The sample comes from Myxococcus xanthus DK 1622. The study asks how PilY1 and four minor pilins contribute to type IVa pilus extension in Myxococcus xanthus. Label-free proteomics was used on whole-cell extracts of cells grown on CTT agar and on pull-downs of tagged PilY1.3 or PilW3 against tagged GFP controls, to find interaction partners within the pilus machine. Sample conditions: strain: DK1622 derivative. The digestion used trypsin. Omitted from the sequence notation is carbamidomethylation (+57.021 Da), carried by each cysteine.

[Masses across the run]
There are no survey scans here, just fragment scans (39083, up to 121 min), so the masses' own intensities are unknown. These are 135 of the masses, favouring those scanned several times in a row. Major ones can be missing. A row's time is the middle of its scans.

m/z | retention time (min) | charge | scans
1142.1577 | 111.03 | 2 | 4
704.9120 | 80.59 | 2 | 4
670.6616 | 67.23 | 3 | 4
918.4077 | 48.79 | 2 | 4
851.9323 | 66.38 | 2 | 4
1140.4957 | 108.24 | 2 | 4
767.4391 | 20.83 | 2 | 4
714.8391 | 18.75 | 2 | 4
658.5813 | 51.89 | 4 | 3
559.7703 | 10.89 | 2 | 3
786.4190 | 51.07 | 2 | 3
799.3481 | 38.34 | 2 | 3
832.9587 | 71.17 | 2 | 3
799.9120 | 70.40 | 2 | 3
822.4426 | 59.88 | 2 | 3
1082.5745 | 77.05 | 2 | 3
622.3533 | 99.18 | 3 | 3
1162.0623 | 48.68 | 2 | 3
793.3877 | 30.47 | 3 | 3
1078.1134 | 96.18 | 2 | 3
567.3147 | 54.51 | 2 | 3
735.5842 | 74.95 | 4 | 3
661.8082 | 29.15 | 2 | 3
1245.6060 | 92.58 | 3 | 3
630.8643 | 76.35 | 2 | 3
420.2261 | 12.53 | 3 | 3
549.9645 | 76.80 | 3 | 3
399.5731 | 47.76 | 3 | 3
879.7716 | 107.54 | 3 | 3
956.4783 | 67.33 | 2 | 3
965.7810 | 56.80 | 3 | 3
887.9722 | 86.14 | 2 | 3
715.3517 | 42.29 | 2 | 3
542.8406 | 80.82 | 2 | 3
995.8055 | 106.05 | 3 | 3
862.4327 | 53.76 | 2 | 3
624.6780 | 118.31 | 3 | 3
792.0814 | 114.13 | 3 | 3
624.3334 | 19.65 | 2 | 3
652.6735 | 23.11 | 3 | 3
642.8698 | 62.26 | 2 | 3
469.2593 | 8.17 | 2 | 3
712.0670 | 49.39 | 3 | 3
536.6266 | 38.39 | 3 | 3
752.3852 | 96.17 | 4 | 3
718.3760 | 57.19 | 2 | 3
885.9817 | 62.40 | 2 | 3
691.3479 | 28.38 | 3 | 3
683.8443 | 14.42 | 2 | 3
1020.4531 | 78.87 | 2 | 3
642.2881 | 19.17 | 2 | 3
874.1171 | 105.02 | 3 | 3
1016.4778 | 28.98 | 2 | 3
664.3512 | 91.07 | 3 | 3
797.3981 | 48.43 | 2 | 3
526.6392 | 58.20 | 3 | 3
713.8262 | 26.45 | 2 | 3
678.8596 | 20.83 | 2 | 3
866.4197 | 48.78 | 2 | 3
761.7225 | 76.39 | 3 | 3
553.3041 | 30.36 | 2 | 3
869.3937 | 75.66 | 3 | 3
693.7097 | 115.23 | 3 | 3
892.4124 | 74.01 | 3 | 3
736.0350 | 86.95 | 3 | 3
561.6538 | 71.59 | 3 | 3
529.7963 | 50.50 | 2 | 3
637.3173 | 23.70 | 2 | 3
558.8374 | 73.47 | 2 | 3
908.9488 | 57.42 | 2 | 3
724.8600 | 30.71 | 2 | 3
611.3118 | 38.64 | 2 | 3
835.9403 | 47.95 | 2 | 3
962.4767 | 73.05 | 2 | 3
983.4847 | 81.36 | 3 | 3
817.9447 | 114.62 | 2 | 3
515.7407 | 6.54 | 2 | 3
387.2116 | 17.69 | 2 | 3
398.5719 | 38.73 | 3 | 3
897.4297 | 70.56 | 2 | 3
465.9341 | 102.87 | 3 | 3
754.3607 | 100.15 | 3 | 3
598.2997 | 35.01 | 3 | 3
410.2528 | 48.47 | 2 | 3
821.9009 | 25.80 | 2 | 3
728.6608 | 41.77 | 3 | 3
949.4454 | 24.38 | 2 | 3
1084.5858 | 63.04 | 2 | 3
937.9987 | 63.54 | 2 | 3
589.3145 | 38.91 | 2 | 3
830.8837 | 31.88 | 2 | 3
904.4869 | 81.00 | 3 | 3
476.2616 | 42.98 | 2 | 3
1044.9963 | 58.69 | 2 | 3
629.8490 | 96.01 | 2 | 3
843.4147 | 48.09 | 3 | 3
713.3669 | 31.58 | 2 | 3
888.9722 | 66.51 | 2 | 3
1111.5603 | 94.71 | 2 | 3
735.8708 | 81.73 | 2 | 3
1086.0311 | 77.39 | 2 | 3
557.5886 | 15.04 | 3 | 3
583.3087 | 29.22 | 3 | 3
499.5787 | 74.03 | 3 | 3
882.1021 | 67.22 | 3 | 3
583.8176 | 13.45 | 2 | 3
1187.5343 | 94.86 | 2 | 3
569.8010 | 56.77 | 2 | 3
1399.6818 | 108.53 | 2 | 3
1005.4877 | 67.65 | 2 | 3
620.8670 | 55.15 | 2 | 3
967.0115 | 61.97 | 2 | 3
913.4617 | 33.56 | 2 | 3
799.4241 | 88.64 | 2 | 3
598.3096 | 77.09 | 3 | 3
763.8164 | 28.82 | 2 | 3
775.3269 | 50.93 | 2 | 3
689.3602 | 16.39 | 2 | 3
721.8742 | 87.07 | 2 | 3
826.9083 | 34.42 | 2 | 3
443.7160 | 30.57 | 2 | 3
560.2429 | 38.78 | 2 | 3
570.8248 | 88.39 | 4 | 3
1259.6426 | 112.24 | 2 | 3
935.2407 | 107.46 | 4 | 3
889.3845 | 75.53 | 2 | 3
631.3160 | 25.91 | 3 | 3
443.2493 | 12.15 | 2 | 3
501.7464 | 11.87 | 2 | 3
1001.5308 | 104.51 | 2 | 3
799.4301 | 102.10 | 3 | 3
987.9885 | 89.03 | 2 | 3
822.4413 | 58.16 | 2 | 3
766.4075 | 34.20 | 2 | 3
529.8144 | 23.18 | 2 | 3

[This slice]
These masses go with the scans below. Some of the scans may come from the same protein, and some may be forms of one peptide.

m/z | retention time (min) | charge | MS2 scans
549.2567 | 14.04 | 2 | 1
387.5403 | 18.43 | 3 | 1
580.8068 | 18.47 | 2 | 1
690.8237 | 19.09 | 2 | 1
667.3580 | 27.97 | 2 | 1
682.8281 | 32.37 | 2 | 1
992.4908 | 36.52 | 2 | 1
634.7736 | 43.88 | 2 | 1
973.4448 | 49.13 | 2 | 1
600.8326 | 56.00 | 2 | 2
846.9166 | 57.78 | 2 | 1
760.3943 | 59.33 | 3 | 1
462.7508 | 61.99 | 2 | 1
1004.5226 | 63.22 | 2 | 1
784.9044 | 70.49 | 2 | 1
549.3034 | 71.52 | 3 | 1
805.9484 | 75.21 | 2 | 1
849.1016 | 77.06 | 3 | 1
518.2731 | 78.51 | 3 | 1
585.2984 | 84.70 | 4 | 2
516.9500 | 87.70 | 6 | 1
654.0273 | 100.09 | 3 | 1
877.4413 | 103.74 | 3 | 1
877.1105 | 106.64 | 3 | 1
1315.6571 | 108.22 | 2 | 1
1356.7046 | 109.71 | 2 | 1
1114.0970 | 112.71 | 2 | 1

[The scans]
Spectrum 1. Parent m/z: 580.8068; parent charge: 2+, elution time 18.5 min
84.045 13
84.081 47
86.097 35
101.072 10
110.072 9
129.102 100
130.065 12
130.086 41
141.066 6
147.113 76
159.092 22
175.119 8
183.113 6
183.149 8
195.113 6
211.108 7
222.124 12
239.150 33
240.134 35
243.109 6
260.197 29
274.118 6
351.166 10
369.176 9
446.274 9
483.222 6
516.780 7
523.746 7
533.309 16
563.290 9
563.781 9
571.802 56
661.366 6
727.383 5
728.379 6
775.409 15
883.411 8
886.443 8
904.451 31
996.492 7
Peaks accounted for:
* 147.113 = y1+ +K
* 260.197 = y2+ +L
* 446.274 = y3+ +W
* 533.309 = y4+ +S
* 661.366 = y5+ +Q
* 775.409 = y6+ +N
* 904.451 = y7+ +E
* 516.780 = y8++ +K
* 129.102 = y1-H2O+
* 130.086 = y1-NH3+
* 886.443 = y7-H2O+
* 239.150 = b2-H2O+
* 240.134 = b2-NH3+
* 369.176 = b3-NH3+
* 483.222 = b4-NH3+
* 883.411 = b7-H2O+
* 996.492 = b8-H2O+
* 101.072 = a1+
* 571.802 = p-H2O++
* 243.109 = int NQ
* 274.118 = int SW
* 84.045 = imm(E-H2O)
* 84.081 = imm(K-NH3)
* 86.097 = imm(L/I)
* 159.092 = imm(W)
First choice: QKENQSWLK
Estimated probability: 99%

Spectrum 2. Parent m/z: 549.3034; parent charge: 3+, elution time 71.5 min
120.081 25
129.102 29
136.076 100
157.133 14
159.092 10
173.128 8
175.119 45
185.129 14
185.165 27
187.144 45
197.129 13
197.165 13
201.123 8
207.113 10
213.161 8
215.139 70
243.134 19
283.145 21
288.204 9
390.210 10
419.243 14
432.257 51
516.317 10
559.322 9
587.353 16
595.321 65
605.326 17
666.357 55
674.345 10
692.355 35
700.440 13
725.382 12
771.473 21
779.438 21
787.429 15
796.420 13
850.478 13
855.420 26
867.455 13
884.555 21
Peaks accounted for:
* 175.119 = y1+ +R
* 432.257 = y4+ +GLS
* 595.321 = y5+ +Y
* 666.357 = y6+ +A
* 779.438 = y7+ +L
* 850.478 = y8+ +A
* 213.161 = b2+ +LV
* 725.382 = b7+
* 796.420 = b8+ +A
* 867.455 = b9+ +A
* 185.165 = a2+
* 157.133 = int AL-CO
* 173.128 = int LS-CO
* 185.129 = int AL
* 201.123 = int LS
* 136.076 = imm(Y)
First choice: LVNEPTAAALAYGLSR
Estimated probability: 99%
Probable co-eluting peptide: TLLAIAAGLQK, 2+, precursor 549.85. Ions: b2+ 215.139, y5+ 516.317, y6+ 587.353, y7+ 700.440, y8+ 771.473, y9+ 884.555

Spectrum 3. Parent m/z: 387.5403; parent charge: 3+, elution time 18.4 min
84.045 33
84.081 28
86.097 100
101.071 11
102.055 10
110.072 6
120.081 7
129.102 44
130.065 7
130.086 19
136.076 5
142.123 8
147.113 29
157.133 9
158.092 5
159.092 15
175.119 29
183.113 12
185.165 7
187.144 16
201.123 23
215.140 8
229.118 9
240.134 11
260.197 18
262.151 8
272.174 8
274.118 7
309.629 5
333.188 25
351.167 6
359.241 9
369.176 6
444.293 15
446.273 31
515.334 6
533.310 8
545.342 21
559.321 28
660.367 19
The same neutral mass as scan 1, in a different charge state and at about the same time. Shared peaks include that scan's y1+, y2+, y3+ and y4+.
Peaks accounted for:
* 147.113 = y1+ +K
* 260.197 = y2+ +L
* 446.273 = y3+ +W
* 533.310 = y4+ +S
* 129.102 = y1-H2O+
* 130.086 = y1-NH3+
* 240.134 = b2-NH3+
* 120.081 = b2-H2O++
* 369.176 = b3-NH3+
* 101.071 = a1+
* 84.045 = imm(E-H2O)
* 84.081 = imm(K-NH3)
* 86.097 = imm(L/I)
* 102.055 = imm(E)
* 159.092 = imm(W)
First choice: QKENQSWLK
Estimated probability: 99%

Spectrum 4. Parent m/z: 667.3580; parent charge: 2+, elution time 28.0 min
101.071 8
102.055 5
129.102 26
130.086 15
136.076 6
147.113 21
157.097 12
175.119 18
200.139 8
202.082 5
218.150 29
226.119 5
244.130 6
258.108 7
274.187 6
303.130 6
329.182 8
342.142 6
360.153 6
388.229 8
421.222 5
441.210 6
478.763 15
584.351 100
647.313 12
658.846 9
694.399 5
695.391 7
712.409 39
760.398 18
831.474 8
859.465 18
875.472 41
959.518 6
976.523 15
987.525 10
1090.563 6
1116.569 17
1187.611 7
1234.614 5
Peaks accounted for:
* 147.113 = y1+ +K
* 218.150 = y2+ +A
* 421.222 = b3+ +RYT
* 647.313 = b5+ +PE
* 760.398 = b6+ +L
* 859.465 = b7+ +V
* 987.525 = b8+ +Q
* 1116.569 = b9+ +E
* 1187.611 = b10+ +A
* 129.102 = y1-H2O+
* 130.086 = y1-NH3+
* 200.139 = y2-H2O+
* 329.182 = y3-H2O+
* 831.474 = a7+
* 658.846 = p-NH3++
* 101.071 = imm(Q)
* 102.055 = imm(E)
* 136.076 = imm(Y)
First choice: RYTPELVQEAK
Estimated probability: 99%
Probable co-eluting peptide: VGSNTYQPVNVR, 2+, precursor 667.34. Ions: b2+ 157.097, y1+ 175.119, b3+ 244.130, y2+ 274.187, y3+ 388.229, y5+ 584.351, y6+ 712.409, y7+ 875.472, y8+ 976.523, y9+ 1090.563, y11+ 1234.614

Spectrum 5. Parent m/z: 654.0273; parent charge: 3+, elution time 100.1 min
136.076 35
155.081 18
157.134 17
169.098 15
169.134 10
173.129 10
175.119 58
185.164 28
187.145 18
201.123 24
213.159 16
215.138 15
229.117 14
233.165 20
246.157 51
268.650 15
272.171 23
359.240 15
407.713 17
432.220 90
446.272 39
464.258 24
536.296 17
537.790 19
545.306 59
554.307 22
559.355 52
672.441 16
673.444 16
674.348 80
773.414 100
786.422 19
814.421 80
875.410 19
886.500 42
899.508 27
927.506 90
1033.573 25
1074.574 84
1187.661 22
Peaks accounted for:
* 175.119 = y1+ +R
* 246.157 = y2+ +A
* 432.220 = y4+ +GE
* 545.306 = y5+ +L
* 674.348 = y6+ +E
* 773.414 = y7+ +V
* 886.500 = y8+ +L
* 1033.573 = y9+ +F
* 554.307 = b5+
* 814.421 = b7+ +PY
* 407.713 = b7++
* 927.506 = b8+ +L
* 464.258 = b8++
* 1074.574 = b9+ +F
* 537.790 = b9++
* 1187.661 = b10+ +L
* 536.296 = b5-H2O+
* 268.650 = b5-H2O++
* 786.422 = a7+
* 899.508 = a8+
* 185.164 = int LV-CO
* 201.123 = int VE-CO
* 213.159 = int LV
* 229.117 = int VE
* 136.076 = imm(Y)
First choice: RVNPSPYLFLVELGEAR
Estimated probability: 99%

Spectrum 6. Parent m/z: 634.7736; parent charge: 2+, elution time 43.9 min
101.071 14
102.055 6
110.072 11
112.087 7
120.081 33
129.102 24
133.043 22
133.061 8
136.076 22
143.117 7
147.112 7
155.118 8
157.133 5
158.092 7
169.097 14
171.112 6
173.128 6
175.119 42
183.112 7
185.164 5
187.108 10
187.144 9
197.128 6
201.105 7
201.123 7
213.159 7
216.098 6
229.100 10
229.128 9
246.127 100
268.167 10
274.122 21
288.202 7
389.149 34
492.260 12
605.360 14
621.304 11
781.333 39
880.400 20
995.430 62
Peaks accounted for:
* 175.119 = y1+ +R
* 492.260 = y4+ +SVM
* 621.304 = y5+ +E
* 781.333 = y6+ +C
* 880.400 = y7+ +V
* 995.430 = y8+ +D
* 274.122 = b2+ +CL
* 389.149 = b3+ +D
* 158.092 = y1-NH3+
* 133.043 = a1+
* 246.127 = a2+
* 169.097 = int SV-H2O
* 187.108 = int SV
* 102.055 = imm(E)
* 112.087 = imm(R-NH3)
First choice: CLDVCESVMR
Estimated probability: 99%

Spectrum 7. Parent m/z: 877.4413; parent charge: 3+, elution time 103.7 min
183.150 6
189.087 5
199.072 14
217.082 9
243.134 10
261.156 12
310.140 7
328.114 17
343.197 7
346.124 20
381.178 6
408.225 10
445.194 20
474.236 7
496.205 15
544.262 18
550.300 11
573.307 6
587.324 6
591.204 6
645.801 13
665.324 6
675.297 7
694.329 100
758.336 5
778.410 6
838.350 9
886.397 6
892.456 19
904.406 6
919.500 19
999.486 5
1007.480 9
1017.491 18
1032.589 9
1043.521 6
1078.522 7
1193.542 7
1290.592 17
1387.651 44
Peaks accounted for:
* 261.156 = y3+ +GGK
* 408.225 = y4+ +F
* 550.300 = y6+ +AA
* 665.324 = y7+ +D
* 778.410 = y8+ +L
* 892.456 = y9+ +N
* 1007.480 = y10+ +N[+0.9840]
* 1078.522 = y11+ +A
* 1193.542 = y12+ +D
* 1290.592 = y13+ +P
* 645.801 = y13++
* 1387.651 = y14+ +P
* 694.329 = y14++
* 217.082 = b2+ +DT
* 346.124 = b3+ +E
* 445.194 = b4+ +V
* 544.262 = b5+ +V
* 675.297 = b6+ +M
* 904.406 = b8+ +TQ
* 1017.491 = b9+ +L
* 199.072 = b2-H2O+
* 328.114 = b3-H2O+
* 758.336 = b7-H2O+
* 886.397 = b8-H2O+
* 999.486 = b9-H2O+
* 189.087 = a2+
* 310.140 = int PPD
* 343.197 = int TQL
* 381.178 = int PPDA
* 474.236 = int MTQL
* 496.205 = int PPDAN[+0.9840]
First choice: DTEVVMTQLILPPDAN[+0.9840]NLDAAFGGK
Estimated probability: 95%

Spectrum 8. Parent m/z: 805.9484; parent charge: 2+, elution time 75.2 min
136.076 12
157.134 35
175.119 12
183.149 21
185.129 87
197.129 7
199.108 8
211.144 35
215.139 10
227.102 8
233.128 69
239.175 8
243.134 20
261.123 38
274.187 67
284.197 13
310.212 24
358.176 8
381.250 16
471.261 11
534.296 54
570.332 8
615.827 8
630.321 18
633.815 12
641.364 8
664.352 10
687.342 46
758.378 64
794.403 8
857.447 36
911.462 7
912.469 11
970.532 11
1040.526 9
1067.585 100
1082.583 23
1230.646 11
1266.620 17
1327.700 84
Peaks accounted for:
* 175.119 = y1+ +R
* 274.187 = y2+ +V
* 630.321 = y6+
* 687.342 = y7+ +G
* 758.378 = y8+ +A
* 857.447 = y9+ +V
* 970.532 = y10+ +L
* 1067.585 = y11+ +P
* 534.296 = y11++
* 1230.646 = y12+ +Y
* 615.827 = y12++
* 1327.700 = y13+ +P
* 664.352 = y13++
* 185.129 = b2+ +AL
* 284.197 = b3+ +V
* 381.250 = b4+ +P
* 641.364 = b6+ +YP
* 157.134 = a2+
* 183.149 = int PL-CO
* 197.129 = int VP
* 211.144 = int PL
* 233.128 = int PY-CO
* 261.123 = int PY
* 310.212 = int LVP
* 358.176 = int PYP
* 471.261 = int PYPL
* 570.332 = int PYPLV
* 136.076 = imm(Y)
First choice: ALVPYPLVAGPSGDVR
Estimated probability: 99%

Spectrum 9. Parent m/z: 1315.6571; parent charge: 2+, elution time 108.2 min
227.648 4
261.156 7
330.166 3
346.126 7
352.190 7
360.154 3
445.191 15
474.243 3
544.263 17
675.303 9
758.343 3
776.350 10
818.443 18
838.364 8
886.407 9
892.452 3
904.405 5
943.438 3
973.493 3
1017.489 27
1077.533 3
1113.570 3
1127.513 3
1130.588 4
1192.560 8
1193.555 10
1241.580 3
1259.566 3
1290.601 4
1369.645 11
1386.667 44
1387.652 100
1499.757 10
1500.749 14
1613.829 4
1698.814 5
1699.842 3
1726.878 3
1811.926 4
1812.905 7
Peaks accounted for:
* 261.156 = y3+ +GGK
* 892.452 = y9+
* 1193.555 = y12+ +DAN[+0.9840]
* 1290.601 = y13+ +P
* 1387.652 = y14+ +P
* 1500.749 = y15+ +L
* 1613.829 = y16+ +I
* 1726.878 = y17+ +L
* 346.126 = b3+ +DTE
* 445.191 = b4+ +V
* 544.263 = b5+ +V
* 675.303 = b6+ +M
* 776.350 = b7+ +T
* 904.405 = b8+ +Q
* 1017.489 = b9+ +L
* 1130.588 = b10+ +I
* 1369.645 = y14-H2O+
* 758.343 = b7-H2O+
* 886.407 = b8-H2O+
* 1113.570 = b10-NH3+
* 330.166 = int TEV
First choice: DTEVVMTQLILPPDAN[+0.9840]NLDAAFGGK
Estimated probability: 40%
Other candidates: anything else [60%]

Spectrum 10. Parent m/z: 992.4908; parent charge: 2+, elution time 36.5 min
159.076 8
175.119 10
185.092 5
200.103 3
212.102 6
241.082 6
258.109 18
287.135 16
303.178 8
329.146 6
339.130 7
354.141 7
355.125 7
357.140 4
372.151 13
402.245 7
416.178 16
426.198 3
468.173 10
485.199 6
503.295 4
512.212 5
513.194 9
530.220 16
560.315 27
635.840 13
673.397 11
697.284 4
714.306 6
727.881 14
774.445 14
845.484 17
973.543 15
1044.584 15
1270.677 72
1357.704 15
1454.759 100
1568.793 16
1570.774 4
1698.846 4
Peaks accounted for:
* 175.119 = y1+ +R
* 303.178 = y2+ +Q
* 402.245 = y3+ +V
* 503.295 = y4+ +T
* 560.315 = y5+ +G
* 673.397 = y6+ +L
* 774.445 = y7+ +T
* 845.484 = y8+ +A
* 973.543 = y9+ +Q
* 1044.584 = y10+ +A
* 1270.677 = y12+ +PE
* 635.840 = y12++
* 1357.704 = y13+ +S
* 1454.759 = y14+ +P
* 727.881 = y14++
* 1568.793 = y15+ +N
* 159.076 = b2+ +SA
* 287.135 = b3+ +Q
* 416.178 = b4+ +E
* 530.220 = b5+ +N
* 714.306 = b7+ +PS
* 512.212 = b5-H2O+
* 513.194 = b5-NH3+
* 697.284 = b7-NH3+
* 185.092 = int PS
* 200.103 = int AQ
* 212.102 = int NP
* 258.109 = int QE
* 329.146 = int AQE
* 354.141 = int QEN-H2O
* 372.151 = int QEN
* 426.198 = int PEAQ
First choice: SAQENPSPEAQATLGTVQR
Estimated probability: 99%

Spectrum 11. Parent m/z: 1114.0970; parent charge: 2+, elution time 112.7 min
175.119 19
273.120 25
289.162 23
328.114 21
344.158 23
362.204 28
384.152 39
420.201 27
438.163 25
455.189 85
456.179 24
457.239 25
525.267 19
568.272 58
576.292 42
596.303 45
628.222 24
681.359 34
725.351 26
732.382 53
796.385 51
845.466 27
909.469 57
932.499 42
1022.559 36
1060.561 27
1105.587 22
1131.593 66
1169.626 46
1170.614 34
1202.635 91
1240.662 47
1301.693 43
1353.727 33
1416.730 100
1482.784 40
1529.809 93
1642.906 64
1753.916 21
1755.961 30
Peaks accounted for:
* 175.119 = y1+ +R
* 289.162 = y3+ +GG
* 420.201 = y4+ +M
* 576.292 = y6+ +GV
* 732.382 = y8+ +GV
* 845.466 = y9+ +L
* 932.499 = y10+ +S
* 1060.561 = y11+ +Q
* 1131.593 = y12+ +A
* 1202.635 = y13+ +A
* 1301.693 = y14+ +V
* 1416.730 = y15+ +D
* 1529.809 = y16+ +L
* 1642.906 = y17+ +L
* 1755.961 = y18+ +L
* 273.120 = b3+ +QSG
* 384.152 = b4-NH3+
* 455.189 = b5-NH3+
* 568.272 = b6-NH3+
* 681.359 = b7-NH3+
* 909.469 = b9-NH3+
* 1105.587 = p-NH3++
* 344.158 = int SGQA
First choice: QSGQALLLDVAAQSLGVGVMGGR
Estimated probability: 99%
Probable co-eluting peptide: EDTQGDVELAFLLAEAYSQK, 2+, precursor 1114.04. Ions: y3+ 362.204, y4+ 525.267, y5+ 596.303, y6+ 725.351, y7+ 796.385, y9+ 1022.559, y10+ 1169.626, y11+ 1240.662, y13+ 1482.784

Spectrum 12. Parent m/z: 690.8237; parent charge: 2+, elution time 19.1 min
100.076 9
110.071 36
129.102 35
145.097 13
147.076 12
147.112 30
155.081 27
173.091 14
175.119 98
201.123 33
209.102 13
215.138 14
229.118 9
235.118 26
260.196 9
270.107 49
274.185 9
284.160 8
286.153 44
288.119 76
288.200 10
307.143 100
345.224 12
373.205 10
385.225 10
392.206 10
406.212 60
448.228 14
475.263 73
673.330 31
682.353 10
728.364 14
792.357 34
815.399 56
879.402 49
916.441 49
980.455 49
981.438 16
Peaks accounted for:
* 175.119 = y1+ +R
* 274.185 = y2+ +V
* 345.224 = y3+ +A
* 792.357 = y7+
* 879.402 = y8+ +S
* 980.455 = y9+ +T
* 173.091 = b2+ +AT
* 288.119 = b3+ +D
* 728.364 = y7-CH4SO+
* 815.399 = y8-CH4SO+
* 916.441 = y9-CH4SO+
* 155.081 = b2-H2O+
* 270.107 = b3-H2O+
* 145.097 = a2+
First choice: ATDLTSGNM[+15.9949]EAVR
Estimated probability: 99%

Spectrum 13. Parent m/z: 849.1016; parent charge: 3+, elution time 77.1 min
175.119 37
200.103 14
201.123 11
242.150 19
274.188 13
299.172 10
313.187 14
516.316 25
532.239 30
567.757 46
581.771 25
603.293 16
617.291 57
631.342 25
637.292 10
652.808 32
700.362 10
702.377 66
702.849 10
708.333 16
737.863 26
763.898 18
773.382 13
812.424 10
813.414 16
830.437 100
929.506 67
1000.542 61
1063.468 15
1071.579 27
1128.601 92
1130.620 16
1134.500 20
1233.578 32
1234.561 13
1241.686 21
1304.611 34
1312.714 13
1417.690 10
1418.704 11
Peaks accounted for:
* 175.119 = y1+ +R
* 274.188 = y2+ +V
* 516.316 = y4+ +EL
* 631.342 = y5+ +D
* 702.377 = y6+ +A
* 830.437 = y7+ +Q
* 929.506 = y8+ +V
* 1000.542 = y9+ +A
* 1071.579 = y10+ +A
* 1128.601 = y11+ +G
* 1241.686 = y12+ +L
* 1312.714 = y13+ +A
* 708.333 = b7+
* 1063.468 = b10+ +PEE
* 532.239 = b10++
* 1134.500 = b11+ +A
* 567.757 = b11++
* 1233.578 = b12+ +V
* 617.291 = b12++
* 1304.611 = b13+ +A
* 652.808 = b13++
* 1417.690 = b14+ +L
* 737.863 = b15++ +G
* 773.382 = b16++ +A
* 812.424 = y7-H2O+
* 813.414 = y7-NH3+
* 200.103 = int QA
* 242.150 = int AVA
* 299.172 = int AVQ
* 313.187 = int ALGA
* 637.292 = int PSTDVH
* 1418.704 = b14+ iso1
First choice: APSTDVHPEEAVALGAAVQADELVR
Estimated probability: 99%

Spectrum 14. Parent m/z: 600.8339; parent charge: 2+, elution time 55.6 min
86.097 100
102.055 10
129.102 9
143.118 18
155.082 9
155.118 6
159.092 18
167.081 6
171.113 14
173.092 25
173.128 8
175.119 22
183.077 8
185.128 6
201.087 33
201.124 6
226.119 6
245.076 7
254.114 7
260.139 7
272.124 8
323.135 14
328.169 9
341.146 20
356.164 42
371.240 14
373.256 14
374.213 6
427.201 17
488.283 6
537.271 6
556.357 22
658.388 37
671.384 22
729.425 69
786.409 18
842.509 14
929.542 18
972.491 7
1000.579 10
Peaks accounted for:
* 175.119 = y1+ +R
* 373.256 = y3+ +VV
* 488.283 = y4+ +D
* 658.388 = y6+ +GL
* 729.425 = y7+ +A
* 842.509 = y8+ +I
* 929.542 = y9+ +S
* 1000.579 = y10+ +A
* 201.087 = b2+ +EA
* 272.124 = b3+ +A
* 183.077 = b2-H2O+
* 254.114 = b3-H2O+
* 341.146 = b4-H2O+
* 102.055 = a1+
* 173.092 = a2+
* 143.118 = int GL-CO
* 171.113 = int GL
* 173.128 = int SI-CO
* 185.128 = int IA
* 201.124 = int SI
* 86.097 = imm(L/I)
First choice: EAASIAGLDVVR
Estimated probability: 99%

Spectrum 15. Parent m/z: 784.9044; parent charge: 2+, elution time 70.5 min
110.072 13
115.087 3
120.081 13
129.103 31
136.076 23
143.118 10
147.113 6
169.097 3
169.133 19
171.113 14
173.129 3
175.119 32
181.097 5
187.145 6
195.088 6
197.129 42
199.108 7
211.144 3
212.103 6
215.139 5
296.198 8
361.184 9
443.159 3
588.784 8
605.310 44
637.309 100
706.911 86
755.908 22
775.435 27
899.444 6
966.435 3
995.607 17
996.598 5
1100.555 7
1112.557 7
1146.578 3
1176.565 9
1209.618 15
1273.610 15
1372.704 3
Peaks accounted for:
* 175.119 = y1+ +R
* 361.184 = y3+ +AD
* 1176.565 = y10+
* 588.784 = y10++
* 1273.610 = y11+ +P
* 637.309 = y11++
* 197.129 = b2+ +VP
* 296.198 = b3+ +V
* 1112.557 = y10-CH4SO+
* 1209.618 = y11-CH4SO+
* 605.310 = y11-CH4SO++
* 169.133 = a2+
First choice: VPVPPLLM[+15.9949]ETDADR
Estimated probability: 90%

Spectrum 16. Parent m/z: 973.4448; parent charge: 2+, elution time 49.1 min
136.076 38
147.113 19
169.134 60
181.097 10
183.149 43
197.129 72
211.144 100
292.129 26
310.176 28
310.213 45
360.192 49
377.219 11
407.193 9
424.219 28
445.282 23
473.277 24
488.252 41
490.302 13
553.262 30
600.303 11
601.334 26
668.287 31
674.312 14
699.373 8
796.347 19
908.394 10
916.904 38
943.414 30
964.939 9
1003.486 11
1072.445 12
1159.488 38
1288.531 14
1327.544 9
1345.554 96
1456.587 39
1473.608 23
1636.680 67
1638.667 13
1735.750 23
Peaks accounted for:
* 147.113 = y1+ +K
* 310.176 = y2+ +Y
* 424.219 = y3+ +N
* 553.262 = y4+ +E
* 668.287 = y5+ +D
* 796.347 = y6+ +Q
* 943.414 = y7+ +F
* 1159.488 = y9+ +SE
* 1288.531 = y10+ +E
* 1345.554 = y11+ +G
* 1473.608 = y12+ +Q
* 1735.750 = y14+ +VY
* 916.904 = y15++ +P
* 211.144 = b2+ +IP
* 310.213 = b3+ +V
* 473.277 = b4+ +Y
* 601.334 = b5+ +Q
* 407.193 = y3-NH3+
* 1327.544 = y11-H2O+
* 1456.587 = y12-NH3+
* 908.394 = y15-NH3++
* 183.149 = a2+
* 445.282 = a4+
* 964.939 = p-NH3++
* 169.134 = int PV-CO
* 197.129 = int PV
* 292.129 = int YQ
* 360.192 = int PVY
* 488.252 = int PVYQ
* 674.312 = int PVYQGE
* 136.076 = imm(Y)
First choice: IPVYQGESEFQDENYK
Estimated probability: 99%

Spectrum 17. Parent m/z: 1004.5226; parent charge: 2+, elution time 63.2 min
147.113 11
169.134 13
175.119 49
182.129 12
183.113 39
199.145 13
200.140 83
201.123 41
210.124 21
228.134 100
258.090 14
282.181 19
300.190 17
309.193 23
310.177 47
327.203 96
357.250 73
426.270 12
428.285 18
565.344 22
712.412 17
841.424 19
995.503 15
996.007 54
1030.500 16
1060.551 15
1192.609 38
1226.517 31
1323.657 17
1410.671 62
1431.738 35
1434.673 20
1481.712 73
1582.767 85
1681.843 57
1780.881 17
Peaks accounted for:
* 147.113 = y1+ +K
* 357.250 = y3+ +PI
* 428.285 = y4+ +A
* 565.344 = y5+ +H
* 712.412 = y6+ +F
* 1192.609 = y10+
* 1323.657 = y11+ +M
* 1410.671 = y12+ +S
* 1481.712 = y13+ +A
* 1582.767 = y14+ +T
* 1681.843 = y15+ +V
* 841.424 = y15++
* 228.134 = b2+ +QV
* 327.203 = b3+ +V
* 426.270 = b4+ +V
* 1060.551 = y9-NH3+
* 210.124 = b2-H2O+
* 309.193 = b3-H2O+
* 310.177 = b3-NH3+
* 200.140 = a2+
* 995.503 = p-H2O++
* 996.007 = p-NH3++
* 183.113 = int VT-H2O
* 199.145 = int VV
* 201.123 = int VT
* 282.181 = int API
* 300.190 = int VVT
First choice: QVVVTASMDDLHFHAPIK
Estimated probability: 99%

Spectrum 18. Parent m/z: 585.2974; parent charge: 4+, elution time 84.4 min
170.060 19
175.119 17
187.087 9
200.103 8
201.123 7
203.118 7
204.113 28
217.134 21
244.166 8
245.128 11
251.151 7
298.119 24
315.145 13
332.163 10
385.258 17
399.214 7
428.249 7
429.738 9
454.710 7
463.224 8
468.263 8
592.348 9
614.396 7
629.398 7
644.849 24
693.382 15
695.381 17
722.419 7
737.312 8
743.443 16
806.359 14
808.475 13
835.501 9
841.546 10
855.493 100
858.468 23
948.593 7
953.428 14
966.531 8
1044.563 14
Peaks accounted for: none
First choice: not identified

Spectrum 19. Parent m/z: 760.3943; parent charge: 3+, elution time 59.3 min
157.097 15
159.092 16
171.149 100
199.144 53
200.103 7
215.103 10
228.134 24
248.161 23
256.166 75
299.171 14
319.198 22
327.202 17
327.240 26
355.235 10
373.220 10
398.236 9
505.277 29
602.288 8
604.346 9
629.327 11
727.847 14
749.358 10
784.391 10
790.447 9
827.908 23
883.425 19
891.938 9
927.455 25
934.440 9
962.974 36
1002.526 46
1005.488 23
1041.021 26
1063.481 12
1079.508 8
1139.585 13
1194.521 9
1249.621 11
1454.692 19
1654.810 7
Peaks accounted for:
* 248.161 = y2+ +TK
* 319.198 = y3+ +A
* 505.277 = y4+ +W
* 604.346 = y5+ +V
* 790.447 = y7+ +SV
* 1002.526 = y9+ +PD
* 1139.585 = y10+ +H
* 1454.692 = y13+ +GEE
* 727.847 = y13++
* 784.391 = y14++ +L
* 1654.810 = y15+ +S
* 827.908 = y15++
* 891.938 = y16++ +Q
* 927.455 = y17++ +A
* 962.974 = y18++ +A
* 1041.021 = y20++ +GV
* 199.144 = b2+ +VV
* 256.166 = b3+ +G
* 355.235 = b4+ +V
* 883.425 = y16-NH3++
* 171.149 = a2+
* 327.240 = a4+
* 157.097 = int VG
* 200.103 = int AQ
* 228.134 = int GVA
* 299.171 = int GVAA
* 327.202 = int VGVA
* 159.092 = imm(W)
First choice: VVGVAAQSLGEEHPDSVVWATK
Estimated probability: 99%

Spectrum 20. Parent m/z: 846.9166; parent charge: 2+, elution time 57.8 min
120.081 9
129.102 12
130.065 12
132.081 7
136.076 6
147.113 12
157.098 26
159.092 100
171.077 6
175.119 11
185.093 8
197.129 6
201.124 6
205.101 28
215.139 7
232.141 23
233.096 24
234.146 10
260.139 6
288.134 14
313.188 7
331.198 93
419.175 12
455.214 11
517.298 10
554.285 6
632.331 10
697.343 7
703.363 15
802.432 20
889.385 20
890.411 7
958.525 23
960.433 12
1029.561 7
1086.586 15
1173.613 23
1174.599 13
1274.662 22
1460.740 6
Peaks accounted for:
* 147.113 = y1+ +K
* 234.146 = y2+ +S
* 331.198 = y3+ +P
* 517.298 = y5+ +SV
* 632.331 = y6+ +D
* 703.363 = y7+ +A
* 802.432 = y8+ +V
* 958.525 = y10+ +GV
* 1029.561 = y11+ +A
* 1086.586 = y12+ +G
* 1173.613 = y13+ +S
* 1274.662 = y14+ +T
* 1460.740 = y15+ +W
* 233.096 = b2+ +TM
* 419.175 = b3+ +W
* 129.102 = y1-H2O+
* 313.188 = y3-H2O+
* 205.101 = a2+
* 157.098 = int GV
* 185.093 = int PS
* 197.129 = int VP
* 260.139 = int WT-CO
* 288.134 = int WT
* 159.092 = imm(W)
First choice: TMWTSGAGVVADSVPSK
Estimated probability: 99%

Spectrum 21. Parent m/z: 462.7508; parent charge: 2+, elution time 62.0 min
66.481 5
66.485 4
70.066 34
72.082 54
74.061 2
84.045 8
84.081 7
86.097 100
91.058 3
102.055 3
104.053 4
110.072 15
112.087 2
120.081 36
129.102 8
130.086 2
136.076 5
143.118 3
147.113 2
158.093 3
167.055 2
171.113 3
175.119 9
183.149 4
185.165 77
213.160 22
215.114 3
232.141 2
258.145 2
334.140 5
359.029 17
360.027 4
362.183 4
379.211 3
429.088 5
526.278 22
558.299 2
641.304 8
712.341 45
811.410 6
Peaks accounted for:
* 175.119 = y1+ +R
* 232.141 = y2+ +G
* 379.211 = y3+ +F
* 526.278 = y4+ +F
* 641.304 = y5+ +D
* 712.341 = y6+ +A
* 811.410 = y7+ +V
* 213.160 = b2+ +LV
* 158.093 = y1-NH3+
* 215.114 = y2-NH3+
* 362.183 = y3-NH3+
* 185.165 = a2+
* 143.118 = int VA-CO
* 171.113 = int VA
* 334.140 = int ADF
* 72.082 = imm(V)
* 86.097 = imm(L/I)
* 112.087 = imm(R-NH3)
* 120.081 = imm(F)
First choice: LVADFFGR
Estimated probability: 99%

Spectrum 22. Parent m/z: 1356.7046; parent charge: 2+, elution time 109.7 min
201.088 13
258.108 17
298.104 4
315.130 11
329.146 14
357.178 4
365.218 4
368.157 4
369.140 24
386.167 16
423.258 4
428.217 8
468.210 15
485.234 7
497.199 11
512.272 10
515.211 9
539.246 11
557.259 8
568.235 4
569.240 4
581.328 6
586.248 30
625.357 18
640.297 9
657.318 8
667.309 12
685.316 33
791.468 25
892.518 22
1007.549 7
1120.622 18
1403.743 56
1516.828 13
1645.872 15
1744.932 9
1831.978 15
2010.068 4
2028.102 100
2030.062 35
Peaks accounted for:
* 423.258 = y3+ +YLK
* 581.328 = y5+ +SA
* 791.468 = y7+ +PL
* 892.518 = y8+ +T
* 1007.549 = y9+ +D
* 1120.622 = y10+ +L
* 1403.743 = y13+ +PAD
* 1516.828 = y14+ +L
* 1645.872 = y15+ +E
* 1744.932 = y16+ +V
* 1831.978 = y17+ +S
* 2028.102 = y19+ +PV
* 201.088 = b2+ +AE
* 329.146 = b3+ +Q
* 386.167 = b4+ +G
* 515.211 = b5+ +E
* 586.248 = b6+ +A
* 685.316 = b7+ +V
* 2010.068 = y19-H2O+
* 368.157 = b4-H2O+
* 369.140 = b4-NH3+
* 497.199 = b5-H2O+
* 568.235 = b6-H2O+
* 667.309 = b7-H2O+
* 657.318 = a7+
* 258.108 = int EQ
* 315.130 = int EQG
* 357.178 = int GEAV
* 512.272 = int PVSVE
* 625.357 = int PVSVEL
First choice: AEQGEAVPVSVELPADLDTPLSAYLK
Estimated probability: 99%

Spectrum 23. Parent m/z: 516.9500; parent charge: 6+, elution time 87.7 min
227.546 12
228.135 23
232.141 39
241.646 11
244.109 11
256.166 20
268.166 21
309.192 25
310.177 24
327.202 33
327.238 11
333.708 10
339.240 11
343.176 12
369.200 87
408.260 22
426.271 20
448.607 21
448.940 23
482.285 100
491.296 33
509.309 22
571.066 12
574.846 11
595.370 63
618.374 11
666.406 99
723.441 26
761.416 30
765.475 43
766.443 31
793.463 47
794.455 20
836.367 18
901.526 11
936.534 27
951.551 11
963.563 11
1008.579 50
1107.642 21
Relative to scan 17, this peptide measures about 1088.63 Da heavier. The peaks in common include that scan's b2+, b3+ and b4+.
Peaks accounted for:
* 232.141 = y2+ +GR
* 369.200 = y3+ +H
* 482.285 = y4+ +L
* 241.646 = y4++
* 595.370 = y5+ +L
* 666.406 = y6+ +A
* 333.708 = y6++
* 765.475 = y7+ +V
* 951.551 = y8+ +W
* 1008.579 = y9+ +G
* 1107.642 = y10+ +V
* 618.374 = y11++ +K
* 723.441 = y13++ +PI
* 228.135 = b2+ +QV
* 327.202 = b3+ +V
* 426.271 = b4+ +V
* 309.192 = b3-H2O+
* 310.177 = b3-NH3+
* 408.260 = b4-H2O+
* 509.309 = b5-H2O+
* 244.109 = int GW
* 339.240 = int PIK
* 343.176 = int VGW
First choice: QVVVTASMDDLHFHAPIKVGWVALLHGR
Estimated probability: 99%

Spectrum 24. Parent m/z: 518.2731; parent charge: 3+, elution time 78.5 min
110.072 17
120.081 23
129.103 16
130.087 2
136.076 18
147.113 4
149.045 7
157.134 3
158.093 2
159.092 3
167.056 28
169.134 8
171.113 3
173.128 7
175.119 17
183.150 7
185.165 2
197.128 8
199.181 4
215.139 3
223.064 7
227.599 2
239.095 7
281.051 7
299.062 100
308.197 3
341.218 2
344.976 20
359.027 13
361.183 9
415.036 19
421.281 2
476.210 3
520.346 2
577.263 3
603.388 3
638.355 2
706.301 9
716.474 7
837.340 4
Compared with scan 15, the neutral mass is about 16.00 Da lighter. The peaks in common include scan 15's b2+, y1+ and y3+.
Peaks accounted for:
* 175.119 = y1+ +R
* 361.183 = y3+ +AD
* 476.210 = y4+ +D
* 577.263 = y5+ +T
* 706.301 = y6+ +E
* 837.340 = y7+ +M
* 197.128 = b2+ +VP
* 603.388 = b6+
* 716.474 = b7+ +L
* 158.093 = y1-NH3+
* 169.134 = a2+
First choice: VPVPPLLMETDADR
Estimated probability: 99%

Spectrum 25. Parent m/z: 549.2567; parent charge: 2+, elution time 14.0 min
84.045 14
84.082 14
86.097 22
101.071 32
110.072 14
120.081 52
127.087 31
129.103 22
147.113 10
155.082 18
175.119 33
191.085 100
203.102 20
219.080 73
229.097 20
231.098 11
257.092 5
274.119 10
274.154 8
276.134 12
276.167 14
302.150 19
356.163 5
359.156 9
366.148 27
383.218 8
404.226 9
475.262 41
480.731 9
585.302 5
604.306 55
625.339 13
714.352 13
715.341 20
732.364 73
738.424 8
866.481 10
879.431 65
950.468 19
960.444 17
Peaks accounted for:
* 175.119 = y1+ +R
* 276.167 = y2+ +T
* 404.226 = y3+ +Q
* 475.262 = y4+ +A
* 604.306 = y5+ +E
* 732.364 = y6+ +Q
* 879.431 = y7+ +F
* 950.468 = y8+ +A
* 219.080 = b2+ +M[+15.9949]A
* 366.148 = b3+ +F
* 714.352 = y6-H2O+
* 715.341 = y6-NH3+
* 155.082 = b2-CH4SO+
* 302.150 = b3-CH4SO+
* 191.085 = a2+
* 276.134 = int FQ
* 84.045 = imm(E-H2O)
* 101.071 = imm(Q)
* 120.081 = imm(F)
First choice: M[+15.9949]AFQEAQTR
Estimated probability: 99%
Probable co-eluting peptide: TEQIIEHAR, 2+, precursor 548.79. Ions: b2+ 231.098, b3+ 359.156, y3+ 383.218, y5+ 625.339, y6+ 738.424, y7+ 866.481

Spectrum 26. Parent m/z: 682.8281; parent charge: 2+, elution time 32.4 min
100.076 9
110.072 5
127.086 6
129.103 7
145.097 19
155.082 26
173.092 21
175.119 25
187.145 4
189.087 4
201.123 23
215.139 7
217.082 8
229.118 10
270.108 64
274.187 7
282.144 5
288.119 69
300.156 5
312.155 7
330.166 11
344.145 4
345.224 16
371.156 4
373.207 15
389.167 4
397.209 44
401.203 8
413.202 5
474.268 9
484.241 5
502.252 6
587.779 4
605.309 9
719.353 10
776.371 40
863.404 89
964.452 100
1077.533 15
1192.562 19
Against scan 12, this peptide measures about 15.99 Da lighter. Shared peaks include scan 12's b2+, b3+, y1+, y2+ and y3+. Moved by the same mass: that scan's y7+ to 776.371, y8+ to 863.404, y9+ to 964.452.
Peaks accounted for:
* 175.119 = y1+ +R
* 274.187 = y2+ +V
* 345.224 = y3+ +A
* 474.268 = y4+ +E
* 605.309 = y5+ +M
* 719.353 = y6+ +N
* 776.371 = y7+ +G
* 863.404 = y8+ +S
* 964.452 = y9+ +T
* 1077.533 = y10+ +L
* 1192.562 = y11+ +D
* 173.092 = b2+ +AT
* 288.119 = b3+ +D
* 401.203 = b4+ +L
* 502.252 = b5+ +T
* 587.779 = y11-H2O++
* 155.082 = b2-H2O+
* 270.108 = b3-H2O+
* 484.241 = b5-H2O+
* 145.097 = a2+
* 373.207 = a4+
* 187.145 = int LT-CO
* 189.087 = int TS
* 201.123 = int DL-CO
* 215.139 = int LT
* 217.082 = int TD
* 229.118 = int DL
* 282.144 = int EAV-H2O
* 300.156 = int EAV
* 312.155 = int TDL-H2O
* 330.166 = int TDL
First choice: ATDLTSGNMEAVR
Estimated probability: 99%

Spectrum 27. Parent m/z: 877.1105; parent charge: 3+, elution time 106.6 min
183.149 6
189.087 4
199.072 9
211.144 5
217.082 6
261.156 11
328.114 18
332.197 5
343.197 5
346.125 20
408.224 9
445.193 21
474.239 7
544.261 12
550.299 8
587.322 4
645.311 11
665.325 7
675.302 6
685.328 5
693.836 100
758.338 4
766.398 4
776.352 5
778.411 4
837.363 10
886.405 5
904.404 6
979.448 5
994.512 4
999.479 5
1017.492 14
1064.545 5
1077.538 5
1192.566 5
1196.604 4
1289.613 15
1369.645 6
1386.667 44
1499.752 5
Compared with scan 7, this peptide measures about 0.99 Da lighter. Recurring here: scan 7's b6+, b8+, b9+, y3+, y4+, y6+, y7+ and y8+. Moved by the same mass, divided by the ion's charge: scan 7's y11+ to 1077.538, y12+ to 1192.566, y13+ to 1289.613, y13++ to 645.311, y14+ to 1386.667.
Peaks accounted for:
* 261.156 = y3+ +GGK
* 408.224 = y4+ +F
* 550.299 = y6+ +AA
* 665.325 = y7+ +D
* 778.411 = y8+ +L
* 1077.538 = y11+ +ANN
* 1192.566 = y12+ +D
* 1289.613 = y13+ +P
* 645.311 = y13++
* 1386.667 = y14+ +P
* 693.836 = y14++
* 1499.752 = y15+ +L
* 217.082 = b2+ +DT
* 346.125 = b3+ +E
* 445.193 = b4+ +V
* 544.261 = b5+ +V
* 675.302 = b6+ +M
* 776.352 = b7+ +T
* 904.404 = b8+ +Q
* 1017.492 = b9+ +L
* 1369.645 = y14-NH3+
* 685.328 = y14-NH3++
* 199.072 = b2-H2O+
* 328.114 = b3-H2O+
* 758.338 = b7-H2O+
* 886.405 = b8-H2O+
* 999.479 = b9-H2O+
* 189.087 = a2+
* 183.149 = int LP-CO
* 211.144 = int LP
* 343.197 = int TQL
* 474.239 = int MTQL
First choice: DTEVVMTQLILPPDANNLDAAFGGK
Estimated probability: 99%

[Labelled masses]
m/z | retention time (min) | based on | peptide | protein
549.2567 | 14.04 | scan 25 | M[+15.9949]AFQEAQTR | Thioesterase domain protein (Q1D964)
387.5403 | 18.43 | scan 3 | QKENQSWLK | Thioesterase domain protein (Q1D964)
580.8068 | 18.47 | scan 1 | QKENQSWLK | Thioesterase domain protein (Q1D964)
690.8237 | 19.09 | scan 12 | ATDLTSGNM[+15.9949]EAVR | DnaK family protein (Q1CWT5)
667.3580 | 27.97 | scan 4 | RYTPELVQEAK | DnaK family protein (Q1CWT5)
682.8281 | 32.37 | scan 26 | ATDLTSGNMEAVR | DnaK family protein (Q1CWT5)
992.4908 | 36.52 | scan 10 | SAQENPSPEAQATLGTVQR | DnaK family protein (Q1CWT5)
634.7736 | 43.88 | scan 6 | CLDVCESVMR | DnaK family protein (Q1CWT5)
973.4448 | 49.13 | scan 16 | IPVYQGESEFQDENYK | DnaK family protein (Q1CWT5)
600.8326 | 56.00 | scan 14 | EAASIAGLDVVR | DnaK family protein (Q1CWT5)
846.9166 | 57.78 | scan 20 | TMWTSGAGVVADSVPSK | Anthranilate synthase component I family protein (A0A7Y4MTB1)
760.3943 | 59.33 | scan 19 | VVGVAAQSLGEEHPDSVVWATK | DnaK family protein (Q1CWT5)
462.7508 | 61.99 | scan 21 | LVADFFGR | DnaK family protein (Q1CWT5)
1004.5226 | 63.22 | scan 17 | QVVVTASMDDLHFHAPIK | Thioesterase domain protein (Q1D964)
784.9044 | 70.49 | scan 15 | VPVPPLLM[+15.9949]ETDADR | Thioesterase domain protein (Q1D964)
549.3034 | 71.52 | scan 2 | LVNEPTAAALAYGLSR | DnaK family protein (Q1CWT5)
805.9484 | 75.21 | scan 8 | ALVPYPLVAGPSGDVR | DnaK family protein (Q1CWT5)
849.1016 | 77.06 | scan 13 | APSTDVHPEEAVALGAAVQADELVR | DnaK family protein (Q1CWT5)
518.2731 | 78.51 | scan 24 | VPVPPLLMETDADR | Thioesterase domain protein (Q1D964)
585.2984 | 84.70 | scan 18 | unassigned | -
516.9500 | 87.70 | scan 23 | QVVVTASMDDLHFHAPIKVGWVALLHGR | Thioesterase domain protein (Q1D964)
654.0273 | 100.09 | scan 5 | RVNPSPYLFLVELGEAR | Anthranilate synthase component I family protein (A0A7Y4MTB1)
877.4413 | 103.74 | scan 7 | DTEVVMTQLILPPDAN[+0.9840]NLDAAFGGK | Thioesterase domain protein (Q1D964)
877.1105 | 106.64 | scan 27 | DTEVVMTQLILPPDANNLDAAFGGK | Thioesterase domain protein (Q1D964)
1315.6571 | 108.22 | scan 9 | DTEVVMTQLILPPDAN[+0.9840]NLDAAFGGK (only a guess) | Thioesterase domain protein (Q1D964), if the peptide is right
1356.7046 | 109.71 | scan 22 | AEQGEAVPVSVELPADLDTPLSAYLK | Anthranilate synthase component I family protein (A0A7Y4MTB1)
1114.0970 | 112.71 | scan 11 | QSGQALLLDVAAQSLGVGVMGGR | DnaK family protein (Q1CWT5)

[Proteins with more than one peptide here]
- Scans 1, 3, 7, 15, 17, 23, 24, 25 and 27: 6 peptides of Thioesterase domain protein (MXAN_2590, Q1D964). These scans cover residues 11-35, 54-81, 126-148 and 156-164 of its 172 residues. Scan 9 may belong here too.
- Scans 2, 4, 6, 8, 10, 11, 12, 13, 14, 16, 19, 21 and 26: 12 peptides of DnaK family protein (MXAN_7025, Q1CWT5). These scans cover residues 50-71, 77-103, 157-184, 315-324, 351-406, 437-452, 487-499 and 554-572 of its 608 residues.
- Scans 5, 20 and 22: 3 peptides of Anthranilate synthase component I family protein (HNV28_24325, A0A7Y4MTB1). These scans cover residues 14-39, 271-287 and 456-472 of its 497 residues.